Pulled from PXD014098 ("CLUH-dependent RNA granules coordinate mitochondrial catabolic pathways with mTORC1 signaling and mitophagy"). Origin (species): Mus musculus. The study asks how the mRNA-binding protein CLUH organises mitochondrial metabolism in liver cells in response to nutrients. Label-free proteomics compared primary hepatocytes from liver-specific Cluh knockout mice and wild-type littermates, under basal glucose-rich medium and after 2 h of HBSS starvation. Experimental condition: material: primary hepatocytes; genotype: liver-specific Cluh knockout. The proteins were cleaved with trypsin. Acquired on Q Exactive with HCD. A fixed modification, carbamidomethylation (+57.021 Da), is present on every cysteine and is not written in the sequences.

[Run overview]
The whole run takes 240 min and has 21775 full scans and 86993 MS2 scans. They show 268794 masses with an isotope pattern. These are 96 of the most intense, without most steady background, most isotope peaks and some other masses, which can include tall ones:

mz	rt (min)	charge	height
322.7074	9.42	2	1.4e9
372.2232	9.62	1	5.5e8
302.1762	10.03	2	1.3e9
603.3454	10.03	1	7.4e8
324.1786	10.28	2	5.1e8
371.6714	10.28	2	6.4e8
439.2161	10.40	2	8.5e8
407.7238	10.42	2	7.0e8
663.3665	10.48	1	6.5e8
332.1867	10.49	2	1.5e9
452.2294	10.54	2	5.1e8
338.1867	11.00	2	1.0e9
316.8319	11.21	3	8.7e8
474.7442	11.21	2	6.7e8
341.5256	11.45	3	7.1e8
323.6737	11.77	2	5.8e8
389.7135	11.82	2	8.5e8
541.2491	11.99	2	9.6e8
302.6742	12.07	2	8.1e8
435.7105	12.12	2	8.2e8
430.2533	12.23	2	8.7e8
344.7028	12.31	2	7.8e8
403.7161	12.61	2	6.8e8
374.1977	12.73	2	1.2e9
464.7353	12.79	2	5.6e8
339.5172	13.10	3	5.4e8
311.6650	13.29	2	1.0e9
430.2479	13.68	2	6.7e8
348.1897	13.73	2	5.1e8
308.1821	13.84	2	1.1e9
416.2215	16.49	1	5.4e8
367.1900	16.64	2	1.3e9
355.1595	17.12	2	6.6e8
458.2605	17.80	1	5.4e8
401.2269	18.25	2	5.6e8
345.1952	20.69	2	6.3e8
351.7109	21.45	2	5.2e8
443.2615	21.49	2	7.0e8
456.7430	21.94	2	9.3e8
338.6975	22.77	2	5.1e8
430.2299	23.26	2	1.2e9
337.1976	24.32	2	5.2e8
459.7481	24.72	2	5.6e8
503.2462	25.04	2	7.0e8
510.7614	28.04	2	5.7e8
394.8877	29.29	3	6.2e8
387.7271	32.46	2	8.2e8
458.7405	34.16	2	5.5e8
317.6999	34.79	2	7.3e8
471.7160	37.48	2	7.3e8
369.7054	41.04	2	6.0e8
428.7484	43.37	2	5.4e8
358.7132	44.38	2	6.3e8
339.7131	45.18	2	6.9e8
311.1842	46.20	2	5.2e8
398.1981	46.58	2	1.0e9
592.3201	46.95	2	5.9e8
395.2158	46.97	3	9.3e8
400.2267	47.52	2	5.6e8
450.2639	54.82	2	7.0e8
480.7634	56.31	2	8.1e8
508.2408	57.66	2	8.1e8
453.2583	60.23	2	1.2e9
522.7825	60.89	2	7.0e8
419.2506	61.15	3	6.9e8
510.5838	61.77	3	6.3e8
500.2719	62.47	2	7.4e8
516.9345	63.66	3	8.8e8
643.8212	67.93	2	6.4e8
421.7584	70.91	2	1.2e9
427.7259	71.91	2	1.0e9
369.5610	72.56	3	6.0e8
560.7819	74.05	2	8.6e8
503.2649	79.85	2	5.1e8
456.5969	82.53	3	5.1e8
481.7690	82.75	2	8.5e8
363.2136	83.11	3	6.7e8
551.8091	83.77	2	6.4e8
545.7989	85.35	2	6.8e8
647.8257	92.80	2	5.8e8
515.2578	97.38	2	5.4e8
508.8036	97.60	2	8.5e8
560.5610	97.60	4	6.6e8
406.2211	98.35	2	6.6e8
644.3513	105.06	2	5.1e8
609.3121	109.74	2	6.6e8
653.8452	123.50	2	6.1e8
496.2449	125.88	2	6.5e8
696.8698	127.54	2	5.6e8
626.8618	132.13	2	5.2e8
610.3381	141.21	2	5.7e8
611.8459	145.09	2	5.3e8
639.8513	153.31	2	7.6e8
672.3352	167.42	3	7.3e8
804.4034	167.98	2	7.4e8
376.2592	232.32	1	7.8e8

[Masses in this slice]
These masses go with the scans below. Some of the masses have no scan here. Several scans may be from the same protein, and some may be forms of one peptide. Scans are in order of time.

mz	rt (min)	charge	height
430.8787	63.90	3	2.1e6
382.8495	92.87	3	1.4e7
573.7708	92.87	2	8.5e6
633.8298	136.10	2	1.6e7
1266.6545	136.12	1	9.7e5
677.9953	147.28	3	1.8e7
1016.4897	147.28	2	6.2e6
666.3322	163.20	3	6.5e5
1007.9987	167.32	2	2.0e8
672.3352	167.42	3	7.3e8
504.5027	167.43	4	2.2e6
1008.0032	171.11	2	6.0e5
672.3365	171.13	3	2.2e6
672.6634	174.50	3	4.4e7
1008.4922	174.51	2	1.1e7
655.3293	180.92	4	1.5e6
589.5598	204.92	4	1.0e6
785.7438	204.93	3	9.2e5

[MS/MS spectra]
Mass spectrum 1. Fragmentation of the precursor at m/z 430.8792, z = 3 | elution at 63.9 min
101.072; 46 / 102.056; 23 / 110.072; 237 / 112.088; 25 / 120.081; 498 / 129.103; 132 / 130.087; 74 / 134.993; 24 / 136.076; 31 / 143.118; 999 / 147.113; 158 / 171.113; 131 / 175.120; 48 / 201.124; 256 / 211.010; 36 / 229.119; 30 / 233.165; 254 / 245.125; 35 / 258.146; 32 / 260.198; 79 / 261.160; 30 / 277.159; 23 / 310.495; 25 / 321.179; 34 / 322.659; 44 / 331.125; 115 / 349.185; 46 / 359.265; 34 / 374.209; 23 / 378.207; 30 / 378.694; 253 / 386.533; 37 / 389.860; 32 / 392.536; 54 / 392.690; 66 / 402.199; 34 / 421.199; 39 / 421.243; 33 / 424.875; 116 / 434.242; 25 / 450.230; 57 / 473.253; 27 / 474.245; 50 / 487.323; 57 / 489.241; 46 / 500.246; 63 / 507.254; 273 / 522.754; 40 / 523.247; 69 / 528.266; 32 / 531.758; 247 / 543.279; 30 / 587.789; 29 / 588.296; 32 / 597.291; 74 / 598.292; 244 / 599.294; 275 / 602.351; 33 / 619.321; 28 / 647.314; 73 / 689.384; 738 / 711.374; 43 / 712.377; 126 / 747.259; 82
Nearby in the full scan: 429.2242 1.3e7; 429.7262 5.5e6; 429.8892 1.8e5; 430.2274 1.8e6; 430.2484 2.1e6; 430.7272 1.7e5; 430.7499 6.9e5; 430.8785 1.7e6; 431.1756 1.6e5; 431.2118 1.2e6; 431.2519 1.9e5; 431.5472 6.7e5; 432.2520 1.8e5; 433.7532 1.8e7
Suggested sequence: DLDRFHGTSSR - very high, 99%
Protein: Carbamoyl-phosphate synthase [ammonia], mitochondrial (Cps1, Q8C196)
Peak assignments: 110.072 -> H immonium | 112.088 -> R-17 immonium | 120.081 -> F immonium | 175.120 -> y1 | 201.124 -> a2 | 229.119 -> b2 | 245.125 -> y2-17 | 322.659 -> y6^2 | 349.185 -> y3 | 392.536 -> y10^3 | 392.690 -> b6^2 | 421.199 -> b7^2 | 424.875 -> precursor-18^3 | 450.230 -> y4 | 474.245 -> y8^2 | 489.241 -> y5-18 | 500.246 -> b4 | 507.254 -> y5 | 522.754 -> y9-18^2 | 523.247 -> y9-17^2 | 531.758 -> y9^2 | 588.296 -> y10^2 | 619.321 -> a5 | 647.314 -> b5

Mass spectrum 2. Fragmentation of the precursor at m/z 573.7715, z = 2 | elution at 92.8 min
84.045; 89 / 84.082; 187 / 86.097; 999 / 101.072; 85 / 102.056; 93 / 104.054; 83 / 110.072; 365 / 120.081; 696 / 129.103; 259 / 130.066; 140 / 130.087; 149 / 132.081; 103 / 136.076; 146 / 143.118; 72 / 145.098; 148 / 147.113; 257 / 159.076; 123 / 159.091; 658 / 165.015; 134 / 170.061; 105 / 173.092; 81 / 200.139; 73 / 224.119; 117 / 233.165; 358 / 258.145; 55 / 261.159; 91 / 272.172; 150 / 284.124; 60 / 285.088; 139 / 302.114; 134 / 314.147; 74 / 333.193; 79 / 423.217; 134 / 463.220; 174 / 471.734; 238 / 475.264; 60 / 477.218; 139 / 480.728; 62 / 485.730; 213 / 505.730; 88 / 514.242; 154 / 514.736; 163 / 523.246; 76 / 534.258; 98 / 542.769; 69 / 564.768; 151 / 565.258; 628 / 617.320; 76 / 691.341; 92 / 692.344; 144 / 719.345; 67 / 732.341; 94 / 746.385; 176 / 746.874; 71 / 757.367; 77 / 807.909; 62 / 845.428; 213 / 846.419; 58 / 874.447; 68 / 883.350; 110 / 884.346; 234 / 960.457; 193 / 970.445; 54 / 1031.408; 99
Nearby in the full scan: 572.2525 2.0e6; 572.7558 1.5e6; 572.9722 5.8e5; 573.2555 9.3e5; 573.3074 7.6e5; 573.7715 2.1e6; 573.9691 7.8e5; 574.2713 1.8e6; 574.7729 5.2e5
Suggested sequence: WDLDRFHGT - very high, 99%
Protein: Carbamoyl-phosphate synthase [ammonia], mitochondrial (Cps1, Q8C196)
Peak assignments: 86.097 -> L/I immonium | 102.056 -> y1-18 | 110.072 -> H immonium | 120.081 -> F immonium | 159.076 -> y2-18 | 159.091 -> W immonium | 302.114 -> b2 | 314.147 -> y3 | 423.217 -> y7^2 | 477.218 -> b7-17^2 | 480.728 -> y8^2 | 485.730 -> b7^2 | 505.730 -> b8-17^2 | 514.242 -> b8^2 | 564.768 -> precursor-18^2 | 565.258 -> precursor-17^2 | 617.320 -> y5 | 732.341 -> y6 | 845.428 -> y7 | 960.457 -> y8

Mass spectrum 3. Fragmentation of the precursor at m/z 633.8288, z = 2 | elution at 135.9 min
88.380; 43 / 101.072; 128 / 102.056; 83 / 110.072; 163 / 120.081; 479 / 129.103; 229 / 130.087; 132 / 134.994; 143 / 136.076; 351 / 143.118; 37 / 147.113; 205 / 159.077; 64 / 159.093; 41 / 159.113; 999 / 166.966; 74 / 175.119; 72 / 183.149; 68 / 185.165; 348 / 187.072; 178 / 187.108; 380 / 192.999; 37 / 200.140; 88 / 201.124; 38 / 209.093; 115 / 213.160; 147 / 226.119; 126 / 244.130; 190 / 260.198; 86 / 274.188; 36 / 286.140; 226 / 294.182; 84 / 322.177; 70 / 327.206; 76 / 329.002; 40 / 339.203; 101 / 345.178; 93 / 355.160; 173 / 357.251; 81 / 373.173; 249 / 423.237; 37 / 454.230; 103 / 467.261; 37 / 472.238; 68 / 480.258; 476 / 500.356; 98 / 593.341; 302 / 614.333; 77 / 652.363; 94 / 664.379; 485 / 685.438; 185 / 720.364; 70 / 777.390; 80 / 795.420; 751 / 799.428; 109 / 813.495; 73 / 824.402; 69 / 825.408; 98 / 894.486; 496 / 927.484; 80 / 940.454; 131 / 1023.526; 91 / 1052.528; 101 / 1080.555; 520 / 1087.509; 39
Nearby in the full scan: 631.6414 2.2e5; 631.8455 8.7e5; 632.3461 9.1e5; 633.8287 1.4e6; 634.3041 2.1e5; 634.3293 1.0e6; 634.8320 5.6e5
Suggested sequence: SVGEVMAIGRTF - very high, 99%
Protein: Carbamoyl-phosphate synthase [ammonia], mitochondrial (Cps1, Q8C196)
Peak assignments: 102.056 -> E immonium | 120.081 -> F immonium | 159.077 -> internal-GE-28 | 159.113 -> a2 | 187.072 -> internal-GE | 187.108 -> b2 | 226.119 -> b3-18 | 244.130 -> b3 | 286.140 -> internal-VGE | 345.178 -> a4 | 355.160 -> b4-18 | 373.173 -> b4 | 423.237 -> y3 | 454.230 -> b5-18 | 472.238 -> b5 | 480.258 -> y4 | 593.341 -> y5 | 664.379 -> y6 | 795.420 -> y7 | 894.486 -> y8 | 1023.526 -> y9 | 1080.555 -> y10

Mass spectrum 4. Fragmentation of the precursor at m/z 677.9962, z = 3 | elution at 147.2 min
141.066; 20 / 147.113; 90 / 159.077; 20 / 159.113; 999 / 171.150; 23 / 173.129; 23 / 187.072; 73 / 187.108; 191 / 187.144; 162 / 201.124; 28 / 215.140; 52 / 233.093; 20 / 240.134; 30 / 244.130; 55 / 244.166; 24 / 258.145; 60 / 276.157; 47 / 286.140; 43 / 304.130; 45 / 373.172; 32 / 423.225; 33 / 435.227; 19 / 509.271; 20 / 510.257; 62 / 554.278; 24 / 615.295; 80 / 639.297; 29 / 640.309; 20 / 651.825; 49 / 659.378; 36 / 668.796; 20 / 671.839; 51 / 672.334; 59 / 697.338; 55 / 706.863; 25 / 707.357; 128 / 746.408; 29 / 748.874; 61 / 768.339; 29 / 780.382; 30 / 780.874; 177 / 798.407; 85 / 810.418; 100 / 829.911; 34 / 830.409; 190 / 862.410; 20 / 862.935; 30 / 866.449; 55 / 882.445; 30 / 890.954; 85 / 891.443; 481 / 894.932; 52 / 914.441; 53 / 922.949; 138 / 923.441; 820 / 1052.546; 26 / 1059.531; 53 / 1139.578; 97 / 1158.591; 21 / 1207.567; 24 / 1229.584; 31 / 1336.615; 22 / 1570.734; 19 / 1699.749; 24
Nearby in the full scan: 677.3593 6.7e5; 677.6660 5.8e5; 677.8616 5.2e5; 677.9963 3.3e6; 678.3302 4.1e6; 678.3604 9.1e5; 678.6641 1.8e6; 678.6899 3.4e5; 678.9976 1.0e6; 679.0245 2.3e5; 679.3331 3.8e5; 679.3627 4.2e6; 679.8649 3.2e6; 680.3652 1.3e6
Compared with scan 3, the neutral mass is about 765.32 Da heavier. Shared peaks include scan 3's b2, b3 and b4.
Suggested sequence: SVGEVM(+15.99)AIGRTFEESFQ(+0.98)K - very high, 99%
Protein: Carbamoyl-phosphate synthase [ammonia], mitochondrial (Cps1, Q8C196)
Peak assignments: 147.113 -> y1 | 159.077 -> internal-GE-28 | 159.113 -> a2 | 187.072 -> internal-GE | 187.108 -> b2 | 244.130 -> b3 | 258.145 -> y2-18 | 276.157 -> y2 | 286.140 -> internal-VGE | 373.172 -> b4 | 423.225 -> y3 | 510.257 -> y4 | 615.295 -> y10^2 | 639.297 -> y5 | 671.839 -> y11^2 | 697.338 -> b13^2 | 707.357 -> y12^2 | 748.874 -> y13-64^2 | 768.339 -> y6 | 780.874 -> y13^2 | 798.407 -> y14-64^2 | 830.409 -> y14^2 | 862.935 -> y15-64^2 | 891.443 -> y16-64^2 | 894.932 -> y15^2 | 914.441 -> y16-18^2 | 923.441 -> y16^2 | 1229.584 -> y10

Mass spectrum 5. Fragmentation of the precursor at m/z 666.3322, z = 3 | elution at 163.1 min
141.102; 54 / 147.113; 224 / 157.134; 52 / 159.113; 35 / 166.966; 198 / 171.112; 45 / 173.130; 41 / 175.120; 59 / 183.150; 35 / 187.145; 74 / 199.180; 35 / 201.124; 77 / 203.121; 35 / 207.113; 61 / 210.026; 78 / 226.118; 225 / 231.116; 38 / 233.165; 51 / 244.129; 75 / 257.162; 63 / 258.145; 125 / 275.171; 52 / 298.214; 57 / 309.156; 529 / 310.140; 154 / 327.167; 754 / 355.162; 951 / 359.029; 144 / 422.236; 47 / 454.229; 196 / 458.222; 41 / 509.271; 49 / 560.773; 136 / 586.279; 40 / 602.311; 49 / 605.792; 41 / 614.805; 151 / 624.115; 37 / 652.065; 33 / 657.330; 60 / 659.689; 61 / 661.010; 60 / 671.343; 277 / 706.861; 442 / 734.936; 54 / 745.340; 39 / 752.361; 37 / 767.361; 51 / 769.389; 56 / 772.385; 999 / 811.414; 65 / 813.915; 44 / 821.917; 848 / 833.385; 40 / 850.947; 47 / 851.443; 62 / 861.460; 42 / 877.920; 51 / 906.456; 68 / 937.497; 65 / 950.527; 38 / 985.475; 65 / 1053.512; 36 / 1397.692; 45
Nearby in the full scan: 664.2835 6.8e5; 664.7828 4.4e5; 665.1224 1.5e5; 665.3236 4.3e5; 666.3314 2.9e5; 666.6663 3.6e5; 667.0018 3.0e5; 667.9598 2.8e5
Suggested sequence: SVGE(-18.01)VMAIGRTFEESFQK - low, 60%; or S(-18.01)VGEVMAIGRTFEESFQK - very low, 25%
The peaks do not settle the modification site.
Protein: Carbamoyl-phosphate synthase [ammonia], mitochondrial (Cps1, Q8C196)
Peak assignments for the first candidate: 147.113 -> y1 | 159.113 -> a2 | 171.112 -> internal-IG | 203.121 -> internal-VM-28 | 226.118 -> b3-18 | 231.116 -> internal-VM | 244.129 -> b3 | 257.162 -> y2-18 | 258.145 -> y2-17 | 275.171 -> y2 | 327.167 -> a4 | 355.162 -> b4 | 422.236 -> y3 | 454.229 -> b5 | 509.271 -> y4 | 605.792 -> y10-18^2 | 614.805 -> y10^2 | 671.343 -> y11^2 | 706.861 -> y12^2 | 767.361 -> y6 | 769.389 -> b8 | 772.385 -> y13^2 | 821.917 -> y14^2

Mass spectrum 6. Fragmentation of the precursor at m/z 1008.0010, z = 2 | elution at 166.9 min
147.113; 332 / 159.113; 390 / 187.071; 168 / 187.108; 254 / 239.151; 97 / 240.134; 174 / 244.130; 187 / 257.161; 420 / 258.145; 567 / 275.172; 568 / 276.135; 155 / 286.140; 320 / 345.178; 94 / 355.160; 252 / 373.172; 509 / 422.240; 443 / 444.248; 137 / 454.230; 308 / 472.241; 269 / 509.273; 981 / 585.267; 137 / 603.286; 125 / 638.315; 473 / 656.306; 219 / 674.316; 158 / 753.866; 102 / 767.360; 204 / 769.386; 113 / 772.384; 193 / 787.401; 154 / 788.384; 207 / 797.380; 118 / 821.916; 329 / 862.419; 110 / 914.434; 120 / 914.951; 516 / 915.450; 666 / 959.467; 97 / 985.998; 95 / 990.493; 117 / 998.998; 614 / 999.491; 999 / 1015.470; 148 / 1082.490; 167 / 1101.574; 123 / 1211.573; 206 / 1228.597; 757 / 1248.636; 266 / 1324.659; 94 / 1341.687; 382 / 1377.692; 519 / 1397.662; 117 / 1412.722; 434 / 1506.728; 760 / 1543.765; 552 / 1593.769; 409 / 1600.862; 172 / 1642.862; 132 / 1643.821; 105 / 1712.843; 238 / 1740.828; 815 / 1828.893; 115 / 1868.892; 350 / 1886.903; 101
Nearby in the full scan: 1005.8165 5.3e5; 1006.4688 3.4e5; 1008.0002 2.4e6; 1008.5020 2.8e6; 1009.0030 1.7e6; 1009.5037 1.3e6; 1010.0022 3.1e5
Against scan 3, the neutral mass is about 748.34 Da heavier. Shared peaks include scan 3's b2, b3, b4 and b5. Shifted by that mass: scan 3's y4 to 1228.597 (y10 here), y5 to 1341.687 (y11 here), y6 to 1412.722 (y12 here), y7 to 1543.765 (y13 here), y10 to 1828.893 (y16 here).
Suggested sequence: SVGEVMAIGRTFEESFQK - very high, 99%
Protein: Carbamoyl-phosphate synthase [ammonia], mitochondrial (Cps1, Q8C196)
Peak assignments: 147.113 -> y1 | 159.113 -> a2 | 187.071 -> internal-GE | 187.108 -> b2 | 244.130 -> b3 | 257.161 -> y2-18 | 258.145 -> y2-17 | 275.172 -> y2 | 276.135 -> internal-FQ | 286.140 -> internal-VGE | 345.178 -> a4 | 355.160 -> b4-18 | 373.172 -> b4 | 422.240 -> y3 | 444.248 -> a5 | 454.230 -> b5-18 | 472.241 -> b5 | 509.273 -> y4 | 585.267 -> b6-18 | 603.286 -> b6 | 638.315 -> y5 | 656.306 -> b7-18 | 674.316 -> b7 | 753.866 -> b14^2 | 767.360 -> y6 | 769.386 -> b8-18 | 772.384 -> y13^2 | 787.401 -> b8 | 788.384 -> b15-18^2 | 797.380 -> b15^2 | 821.916 -> y14^2 | 914.434 -> y7 | 914.951 -> y16^2 | 915.450 -> y16^2 13C | 998.998 -> precursor-18^2 | 999.491 -> precursor-17^2 | 1015.470 -> y8 | 1101.574 -> b11 | 1211.573 -> y10-17 | 1228.597 -> y10 | 1248.636 -> b12 | 1324.659 -> y11-17 | 1341.687 -> y11 | 1377.692 -> b13 | 1412.722 -> y12 | 1506.728 -> b14 | 1543.765 -> y13 | 1593.769 -> b15 | 1712.843 -> a16 | 1740.828 -> b16 | 1828.893 -> y16 | 1868.892 -> b17

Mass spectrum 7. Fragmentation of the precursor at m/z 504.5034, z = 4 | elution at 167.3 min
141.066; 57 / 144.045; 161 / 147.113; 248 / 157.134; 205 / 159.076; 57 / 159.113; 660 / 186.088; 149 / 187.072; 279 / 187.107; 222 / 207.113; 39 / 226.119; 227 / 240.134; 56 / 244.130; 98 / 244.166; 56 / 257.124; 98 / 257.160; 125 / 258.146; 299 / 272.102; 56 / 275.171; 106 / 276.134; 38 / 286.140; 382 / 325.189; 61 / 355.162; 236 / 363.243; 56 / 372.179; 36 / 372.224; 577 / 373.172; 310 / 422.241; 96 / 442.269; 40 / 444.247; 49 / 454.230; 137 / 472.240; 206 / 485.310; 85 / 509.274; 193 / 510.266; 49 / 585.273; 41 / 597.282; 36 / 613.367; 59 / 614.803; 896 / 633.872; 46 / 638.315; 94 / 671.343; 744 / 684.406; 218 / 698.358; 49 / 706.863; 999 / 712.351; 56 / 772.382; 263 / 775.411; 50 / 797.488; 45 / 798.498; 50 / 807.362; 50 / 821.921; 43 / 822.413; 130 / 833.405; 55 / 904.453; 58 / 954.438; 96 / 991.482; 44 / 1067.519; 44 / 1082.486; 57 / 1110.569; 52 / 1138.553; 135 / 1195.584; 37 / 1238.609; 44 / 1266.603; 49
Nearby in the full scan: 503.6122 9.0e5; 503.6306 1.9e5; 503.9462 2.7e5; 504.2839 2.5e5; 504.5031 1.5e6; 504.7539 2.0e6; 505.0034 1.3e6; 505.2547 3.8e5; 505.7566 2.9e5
Same neutral mass as scan 6, at another charge and at about the same time. Shared peaks include that scan's b5, y1, y2, y3, y4, y5, y13^2 and y14^2.
Suggested sequence: SVGEVMAIGRTFEESFQK - very high, 99%
Protein: Carbamoyl-phosphate synthase [ammonia], mitochondrial (Cps1, Q8C196)
Peak assignments: 147.113 -> y1 | 159.076 -> internal-GE-28 | 159.113 -> a2 | 187.072 -> internal-GE | 187.107 -> b2 | 226.119 -> b3-18 | 244.130 -> b3 | 257.160 -> y2-18 | 258.146 -> y2-17 | 275.171 -> y2 | 276.134 -> internal-FQ | 286.140 -> internal-VGE | 355.162 -> b4-18 | 373.172 -> b4 | 422.241 -> y3 | 444.247 -> a5 | 454.230 -> b5-18 | 472.240 -> b5 | 509.274 -> y4 | 585.273 -> b6-18 | 614.803 -> y10^2 | 638.315 -> y5 | 671.343 -> y11^2 | 706.863 -> y12^2 | 772.382 -> y13^2 | 821.921 -> y14^2

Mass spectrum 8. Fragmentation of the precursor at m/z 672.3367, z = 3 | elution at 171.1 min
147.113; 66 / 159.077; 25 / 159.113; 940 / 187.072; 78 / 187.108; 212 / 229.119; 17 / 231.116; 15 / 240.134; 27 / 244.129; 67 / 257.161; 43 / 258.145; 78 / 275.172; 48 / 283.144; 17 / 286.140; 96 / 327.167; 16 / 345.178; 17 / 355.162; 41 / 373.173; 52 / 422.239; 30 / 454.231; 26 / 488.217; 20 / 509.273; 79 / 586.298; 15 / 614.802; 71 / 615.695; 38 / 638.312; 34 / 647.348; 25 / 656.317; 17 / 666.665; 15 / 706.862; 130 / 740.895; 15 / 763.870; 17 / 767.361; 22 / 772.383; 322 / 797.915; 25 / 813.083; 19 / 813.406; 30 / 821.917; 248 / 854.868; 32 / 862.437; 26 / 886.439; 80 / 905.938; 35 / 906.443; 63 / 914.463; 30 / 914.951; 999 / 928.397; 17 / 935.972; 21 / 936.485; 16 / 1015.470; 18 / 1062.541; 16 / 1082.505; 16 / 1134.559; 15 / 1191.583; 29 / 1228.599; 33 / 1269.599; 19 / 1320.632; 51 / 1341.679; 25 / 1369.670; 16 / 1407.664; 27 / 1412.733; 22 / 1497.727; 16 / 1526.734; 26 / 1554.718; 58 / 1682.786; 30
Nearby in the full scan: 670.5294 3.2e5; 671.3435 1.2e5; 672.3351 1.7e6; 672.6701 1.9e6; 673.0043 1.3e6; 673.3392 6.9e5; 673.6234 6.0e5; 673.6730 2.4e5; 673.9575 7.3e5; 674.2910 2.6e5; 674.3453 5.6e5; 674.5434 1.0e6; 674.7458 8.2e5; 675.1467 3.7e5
The same neutral mass as scan 6, in a different charge state, but 4 min later. The peaks in common include scan 6's y5, y6, y8, y10, y11, y13^2, y14^2 and y16^2.
Suggested sequence: SVGEVMAIGRTFEESFQK - very high, 99%
Protein: Carbamoyl-phosphate synthase [ammonia], mitochondrial (Cps1, Q8C196)
Peak assignments: 147.113 -> y1 | 159.077 -> internal-GE-28 | 159.113 -> a2 | 187.072 -> internal-GE | 187.108 -> b2 | 229.119 -> internal-EV | 231.116 -> internal-VM | 244.129 -> b3 | 257.161 -> y2-18 | 258.145 -> y2-17 | 275.172 -> y2 | 286.140 -> internal-VGE | 345.178 -> a4 | 355.162 -> b4-18 | 373.173 -> b4 | 422.239 -> y3 | 454.231 -> b5-18 | 509.273 -> y4 | 614.802 -> y10^2 | 638.312 -> y5 | 666.665 -> precursor-17^3 | 706.862 -> y12^2 | 763.870 -> y13-17^2 | 767.361 -> y6 | 772.383 -> y13^2 | 813.406 -> y14-17^2 | 821.917 -> y14^2 | 886.439 -> y15^2 | 905.938 -> y16-18^2 | 906.443 -> y16-17^2 | 914.951 -> y16^2 | 1015.470 -> y8 | 1228.599 -> y10 | 1341.679 -> y11 | 1526.734 -> y13-17

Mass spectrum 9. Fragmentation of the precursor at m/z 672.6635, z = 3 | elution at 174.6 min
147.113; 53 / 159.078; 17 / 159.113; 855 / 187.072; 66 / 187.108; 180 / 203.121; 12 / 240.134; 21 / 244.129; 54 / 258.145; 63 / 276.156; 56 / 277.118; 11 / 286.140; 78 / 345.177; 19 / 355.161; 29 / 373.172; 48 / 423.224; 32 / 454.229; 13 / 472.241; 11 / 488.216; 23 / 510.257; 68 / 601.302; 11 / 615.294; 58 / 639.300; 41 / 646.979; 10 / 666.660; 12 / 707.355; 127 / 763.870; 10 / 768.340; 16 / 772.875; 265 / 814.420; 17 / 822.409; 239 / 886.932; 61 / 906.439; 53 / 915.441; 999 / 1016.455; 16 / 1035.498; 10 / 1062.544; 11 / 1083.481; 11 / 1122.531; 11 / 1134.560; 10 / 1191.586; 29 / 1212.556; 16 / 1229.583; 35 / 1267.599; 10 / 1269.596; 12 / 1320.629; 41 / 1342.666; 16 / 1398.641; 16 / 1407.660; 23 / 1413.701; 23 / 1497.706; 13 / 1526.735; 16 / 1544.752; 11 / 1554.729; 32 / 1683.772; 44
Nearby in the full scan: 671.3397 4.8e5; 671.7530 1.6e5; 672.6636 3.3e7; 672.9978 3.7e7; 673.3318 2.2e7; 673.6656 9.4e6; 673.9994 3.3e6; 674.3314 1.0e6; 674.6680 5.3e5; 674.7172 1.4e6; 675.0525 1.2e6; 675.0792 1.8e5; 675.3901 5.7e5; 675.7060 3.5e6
Compared with scan 8, this peptide measures about 0.98 Da heavier. The peaks in common include that scan's b2, b3, b4 and y1. Moved by the same mass: scan 8's y2 to 276.156, y3 to 423.224, y4 to 510.257, y5 to 639.300, y6 to 768.340.
Suggested sequence: SVGEVMAIGRTFEESFQ(+0.98)K - very high, 99%
Protein: Carbamoyl-phosphate synthase [ammonia], mitochondrial (Cps1, Q8C196)
Peak assignments: 147.113 -> y1 | 159.078 -> internal-GE-28 | 159.113 -> a2 | 187.072 -> internal-GE | 187.108 -> b2 | 244.129 -> b3 | 258.145 -> y2-18 | 276.156 -> y2 | 277.118 -> internal-FE | 286.140 -> internal-VGE | 345.177 -> a4 | 355.161 -> b4-18 | 373.172 -> b4 | 423.224 -> y3 | 454.229 -> b5-18 | 472.241 -> b5 | 510.257 -> y4 | 615.294 -> y10^2 | 639.300 -> y5 | 666.660 -> precursor-18^3 | 707.355 -> y12^2 | 763.870 -> y13-18^2 | 768.340 -> y6 | 772.875 -> y13^2 | 822.409 -> y14^2 | 886.932 -> y15^2 | 906.439 -> y16-18^2 | 915.441 -> y16^2 | 1016.455 -> y8 | 1212.556 -> y10-17 | 1229.583 -> y10 | 1342.666 -> y11 | 1413.701 -> y12 | 1526.735 -> y13-18 | 1544.752 -> y13

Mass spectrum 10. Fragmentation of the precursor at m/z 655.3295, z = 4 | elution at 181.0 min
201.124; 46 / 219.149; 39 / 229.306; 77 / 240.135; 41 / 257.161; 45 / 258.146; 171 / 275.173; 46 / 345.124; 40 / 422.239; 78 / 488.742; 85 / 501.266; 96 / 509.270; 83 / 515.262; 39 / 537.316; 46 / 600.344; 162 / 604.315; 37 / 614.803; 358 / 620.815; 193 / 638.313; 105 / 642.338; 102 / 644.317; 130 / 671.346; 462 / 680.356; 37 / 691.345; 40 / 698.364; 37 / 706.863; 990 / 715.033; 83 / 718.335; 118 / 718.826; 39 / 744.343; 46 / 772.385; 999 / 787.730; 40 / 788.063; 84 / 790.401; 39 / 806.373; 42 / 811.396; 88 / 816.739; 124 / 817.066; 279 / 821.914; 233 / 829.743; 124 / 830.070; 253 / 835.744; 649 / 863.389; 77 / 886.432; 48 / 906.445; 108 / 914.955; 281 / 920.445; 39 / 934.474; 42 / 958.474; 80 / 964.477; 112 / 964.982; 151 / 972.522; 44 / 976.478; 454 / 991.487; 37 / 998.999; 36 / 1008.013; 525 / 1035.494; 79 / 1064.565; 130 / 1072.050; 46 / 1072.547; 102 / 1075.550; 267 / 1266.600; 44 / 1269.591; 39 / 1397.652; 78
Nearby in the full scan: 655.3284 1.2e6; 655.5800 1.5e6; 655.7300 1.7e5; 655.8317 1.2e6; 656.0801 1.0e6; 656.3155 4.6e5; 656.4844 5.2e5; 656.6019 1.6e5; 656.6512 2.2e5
Relative to scan 8, the neutral mass is about 603.30 Da heavier. Shared peaks include that scan's y4, y5, y10^2, y12^2, y13^2, y14^2, y15^2 and y16^2. Moved by the same mass: scan 8's b4 to 976.478 (b10 here).
Suggested sequence: IGSSMKSVGEVMAIGRTFEESFQK - very high, 99%
Protein: Carbamoyl-phosphate synthase [ammonia], mitochondrial (Cps1, Q8C196)
Peak assignments: 240.135 -> b3-18 | 257.161 -> y2-18 | 258.146 -> b3 | 275.173 -> y2 | 422.239 -> y3 | 488.742 -> b10^2 | 509.270 -> y4 | 515.262 -> y13^3 | 604.315 -> b6 | 614.803 -> y10^2 | 638.313 -> y5 | 671.346 -> y11^2 | 691.345 -> b7 | 706.863 -> y12^2 | 715.033 -> y19^3 | 772.385 -> y13^2 | 787.730 -> y21^3 | 788.063 -> y21^3 13C | 816.739 -> y22^3 | 817.066 -> y22^3 13C | 821.914 -> y14^2 | 835.744 -> y23^3 | 886.432 -> y15^2 | 906.445 -> y16-17^2 | 914.955 -> y16^2 | 958.474 -> b10-18 | 964.477 -> y17^2 | 964.982 -> y17^2 13C | 976.478 -> b10 | 998.999 -> y18-18^2 | 1008.013 -> y18^2 | 1072.050 -> y19^2 | 1072.547 -> y19^2 13C | 1075.550 -> b11

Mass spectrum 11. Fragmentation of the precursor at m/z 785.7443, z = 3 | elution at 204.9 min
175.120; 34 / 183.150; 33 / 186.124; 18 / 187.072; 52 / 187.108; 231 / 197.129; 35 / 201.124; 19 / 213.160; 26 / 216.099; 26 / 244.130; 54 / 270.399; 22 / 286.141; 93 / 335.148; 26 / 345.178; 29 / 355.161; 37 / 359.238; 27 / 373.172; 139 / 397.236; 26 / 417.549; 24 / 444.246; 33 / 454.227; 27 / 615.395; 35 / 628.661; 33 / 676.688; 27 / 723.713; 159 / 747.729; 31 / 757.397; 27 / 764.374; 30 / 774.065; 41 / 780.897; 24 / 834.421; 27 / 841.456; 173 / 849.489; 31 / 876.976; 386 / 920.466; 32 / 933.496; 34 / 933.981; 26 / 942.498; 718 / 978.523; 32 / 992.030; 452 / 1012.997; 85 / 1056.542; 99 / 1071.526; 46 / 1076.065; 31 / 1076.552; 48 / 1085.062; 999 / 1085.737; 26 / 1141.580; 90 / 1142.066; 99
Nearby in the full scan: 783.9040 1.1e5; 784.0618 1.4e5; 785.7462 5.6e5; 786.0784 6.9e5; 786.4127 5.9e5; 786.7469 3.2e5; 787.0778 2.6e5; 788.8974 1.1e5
Compared with scan 8, the neutral mass is about 340.22 Da heavier. Recurring here: that scan's b2, b3 and b4. Moved by the same mass, divided by the ion's charge: that scan's y2 to 615.395 (y5 here), y4 to 849.489 (y7 here), y12^2 to 876.976 (y15^2 here), y13^2 to 942.498 (y16^2 here), y14^2 to 992.030 (y17^2 here).
Suggested sequence: SVGEVMAIGRTFEESFQKALR - very high, 99%
Protein: Carbamoyl-phosphate synthase [ammonia], mitochondrial (Cps1, Q8C196)
Peak assignments: 175.120 -> y1 | 187.072 -> internal-GE | 187.108 -> b2 | 244.130 -> b3 | 286.141 -> internal-VGE | 345.178 -> a4 | 355.161 -> b4-18 | 359.238 -> y3 | 373.172 -> b4 | 454.227 -> b5-18 | 615.395 -> y5 | 723.713 -> y19^3 | 841.456 -> y14^2 | 849.489 -> y7 | 876.976 -> y15^2 | 933.496 -> y16-18^2 | 933.981 -> y16-17^2 | 942.498 -> y16^2 | 992.030 -> y17^2 | 1056.542 -> y18^2 | 1076.065 -> y19-18^2 | 1076.552 -> y19-17^2 | 1085.062 -> y19^2

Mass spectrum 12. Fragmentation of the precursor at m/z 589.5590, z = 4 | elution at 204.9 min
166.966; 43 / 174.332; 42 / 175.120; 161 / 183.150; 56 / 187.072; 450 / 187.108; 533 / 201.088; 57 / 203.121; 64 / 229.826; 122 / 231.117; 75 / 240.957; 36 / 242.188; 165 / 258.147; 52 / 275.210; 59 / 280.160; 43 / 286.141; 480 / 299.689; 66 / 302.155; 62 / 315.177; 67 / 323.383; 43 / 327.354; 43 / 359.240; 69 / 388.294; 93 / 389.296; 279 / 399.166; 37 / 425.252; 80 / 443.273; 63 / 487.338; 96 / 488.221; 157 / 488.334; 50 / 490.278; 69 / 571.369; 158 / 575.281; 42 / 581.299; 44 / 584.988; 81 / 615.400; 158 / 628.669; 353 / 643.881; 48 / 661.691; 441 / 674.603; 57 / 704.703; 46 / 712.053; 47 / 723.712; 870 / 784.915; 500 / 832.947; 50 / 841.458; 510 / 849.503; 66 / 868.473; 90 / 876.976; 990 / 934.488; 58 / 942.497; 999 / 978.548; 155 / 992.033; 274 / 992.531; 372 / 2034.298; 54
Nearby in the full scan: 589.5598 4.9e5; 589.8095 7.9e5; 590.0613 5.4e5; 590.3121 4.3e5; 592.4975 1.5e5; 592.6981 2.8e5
Same neutral mass as scan 11, at another charge and at about the same time. Shared peaks include that scan's y3, y5, y7, y14^2, y15^2, y16^2, y17^2 and y19^3.
Suggested sequence: SVGEVMAIGRTFEESFQKALR - very high, 99%
Protein: Carbamoyl-phosphate synthase [ammonia], mitochondrial (Cps1, Q8C196)
Peak assignments: 175.120 -> y1 | 187.072 -> internal-GE | 187.108 -> b2 | 203.121 -> internal-VM-28 | 231.117 -> internal-VM | 286.141 -> internal-VGE | 299.689 -> y5-17^2 | 302.155 -> internal-VMA | 315.177 -> internal-GRT | 359.240 -> y3 | 425.252 -> y7^2 | 487.338 -> y4 | 584.988 -> y15^3 | 615.400 -> y5 | 628.669 -> y16^3 | 661.691 -> y17^3 | 704.703 -> y18^3 | 723.712 -> y19^3 | 784.915 -> y13^2 | 832.947 -> y14-17^2 | 841.458 -> y14^2 | 849.503 -> y7 | 868.473 -> y15-17^2 | 876.976 -> y15^2 | 942.497 -> y16^2 | 978.548 -> y8 | 992.033 -> y17^2 | 992.531 -> y17^2 13C

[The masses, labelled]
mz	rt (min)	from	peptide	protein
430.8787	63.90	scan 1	DLDRFHGTSSR	Cps1
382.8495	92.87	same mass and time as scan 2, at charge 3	WDLDRFHGT	Cps1
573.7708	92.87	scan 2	WDLDRFHGT	Cps1
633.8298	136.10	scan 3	SVGEVMAIGRTF	Cps1
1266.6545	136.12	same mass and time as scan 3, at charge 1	SVGEVMAIGRTF	Cps1
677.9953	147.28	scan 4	SVGEVM(+15.99)AIGRTFEESFQ(+0.98)K	Cps1
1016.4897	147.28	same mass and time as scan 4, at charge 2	SVGEVM(+15.99)AIGRTFEESFQ(+0.98)K	Cps1
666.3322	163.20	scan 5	SVGE(-18.01)VMAIGRTFEESFQK (site uncertain)	Cps1
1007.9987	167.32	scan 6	SVGEVMAIGRTFEESFQK	Cps1
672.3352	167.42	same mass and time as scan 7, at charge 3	SVGEVMAIGRTFEESFQK	Cps1
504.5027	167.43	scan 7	SVGEVMAIGRTFEESFQK	Cps1
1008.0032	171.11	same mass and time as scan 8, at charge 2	SVGEVMAIGRTFEESFQK	Cps1
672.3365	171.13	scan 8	SVGEVMAIGRTFEESFQK	Cps1
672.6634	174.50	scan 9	SVGEVMAIGRTFEESFQ(+0.98)K	Cps1
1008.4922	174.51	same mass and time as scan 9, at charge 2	SVGEVMAIGRTFEESFQ(+0.98)K	Cps1
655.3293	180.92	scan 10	IGSSMKSVGEVMAIGRTFEESFQK	Cps1
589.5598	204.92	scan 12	SVGEVMAIGRTFEESFQKALR	Cps1
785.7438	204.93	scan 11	SVGEVMAIGRTFEESFQKALR	Cps1

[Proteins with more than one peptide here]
- Scans 1, 2, 3, 4, 5, 6, 7, 8, 9, 10, 11 and 12: 6 peptides of Carbamoyl-phosphate synthase [ammonia], mitochondrial (Cps1, Q8C196). These scans cover residues 776-814 of its 1500 residues.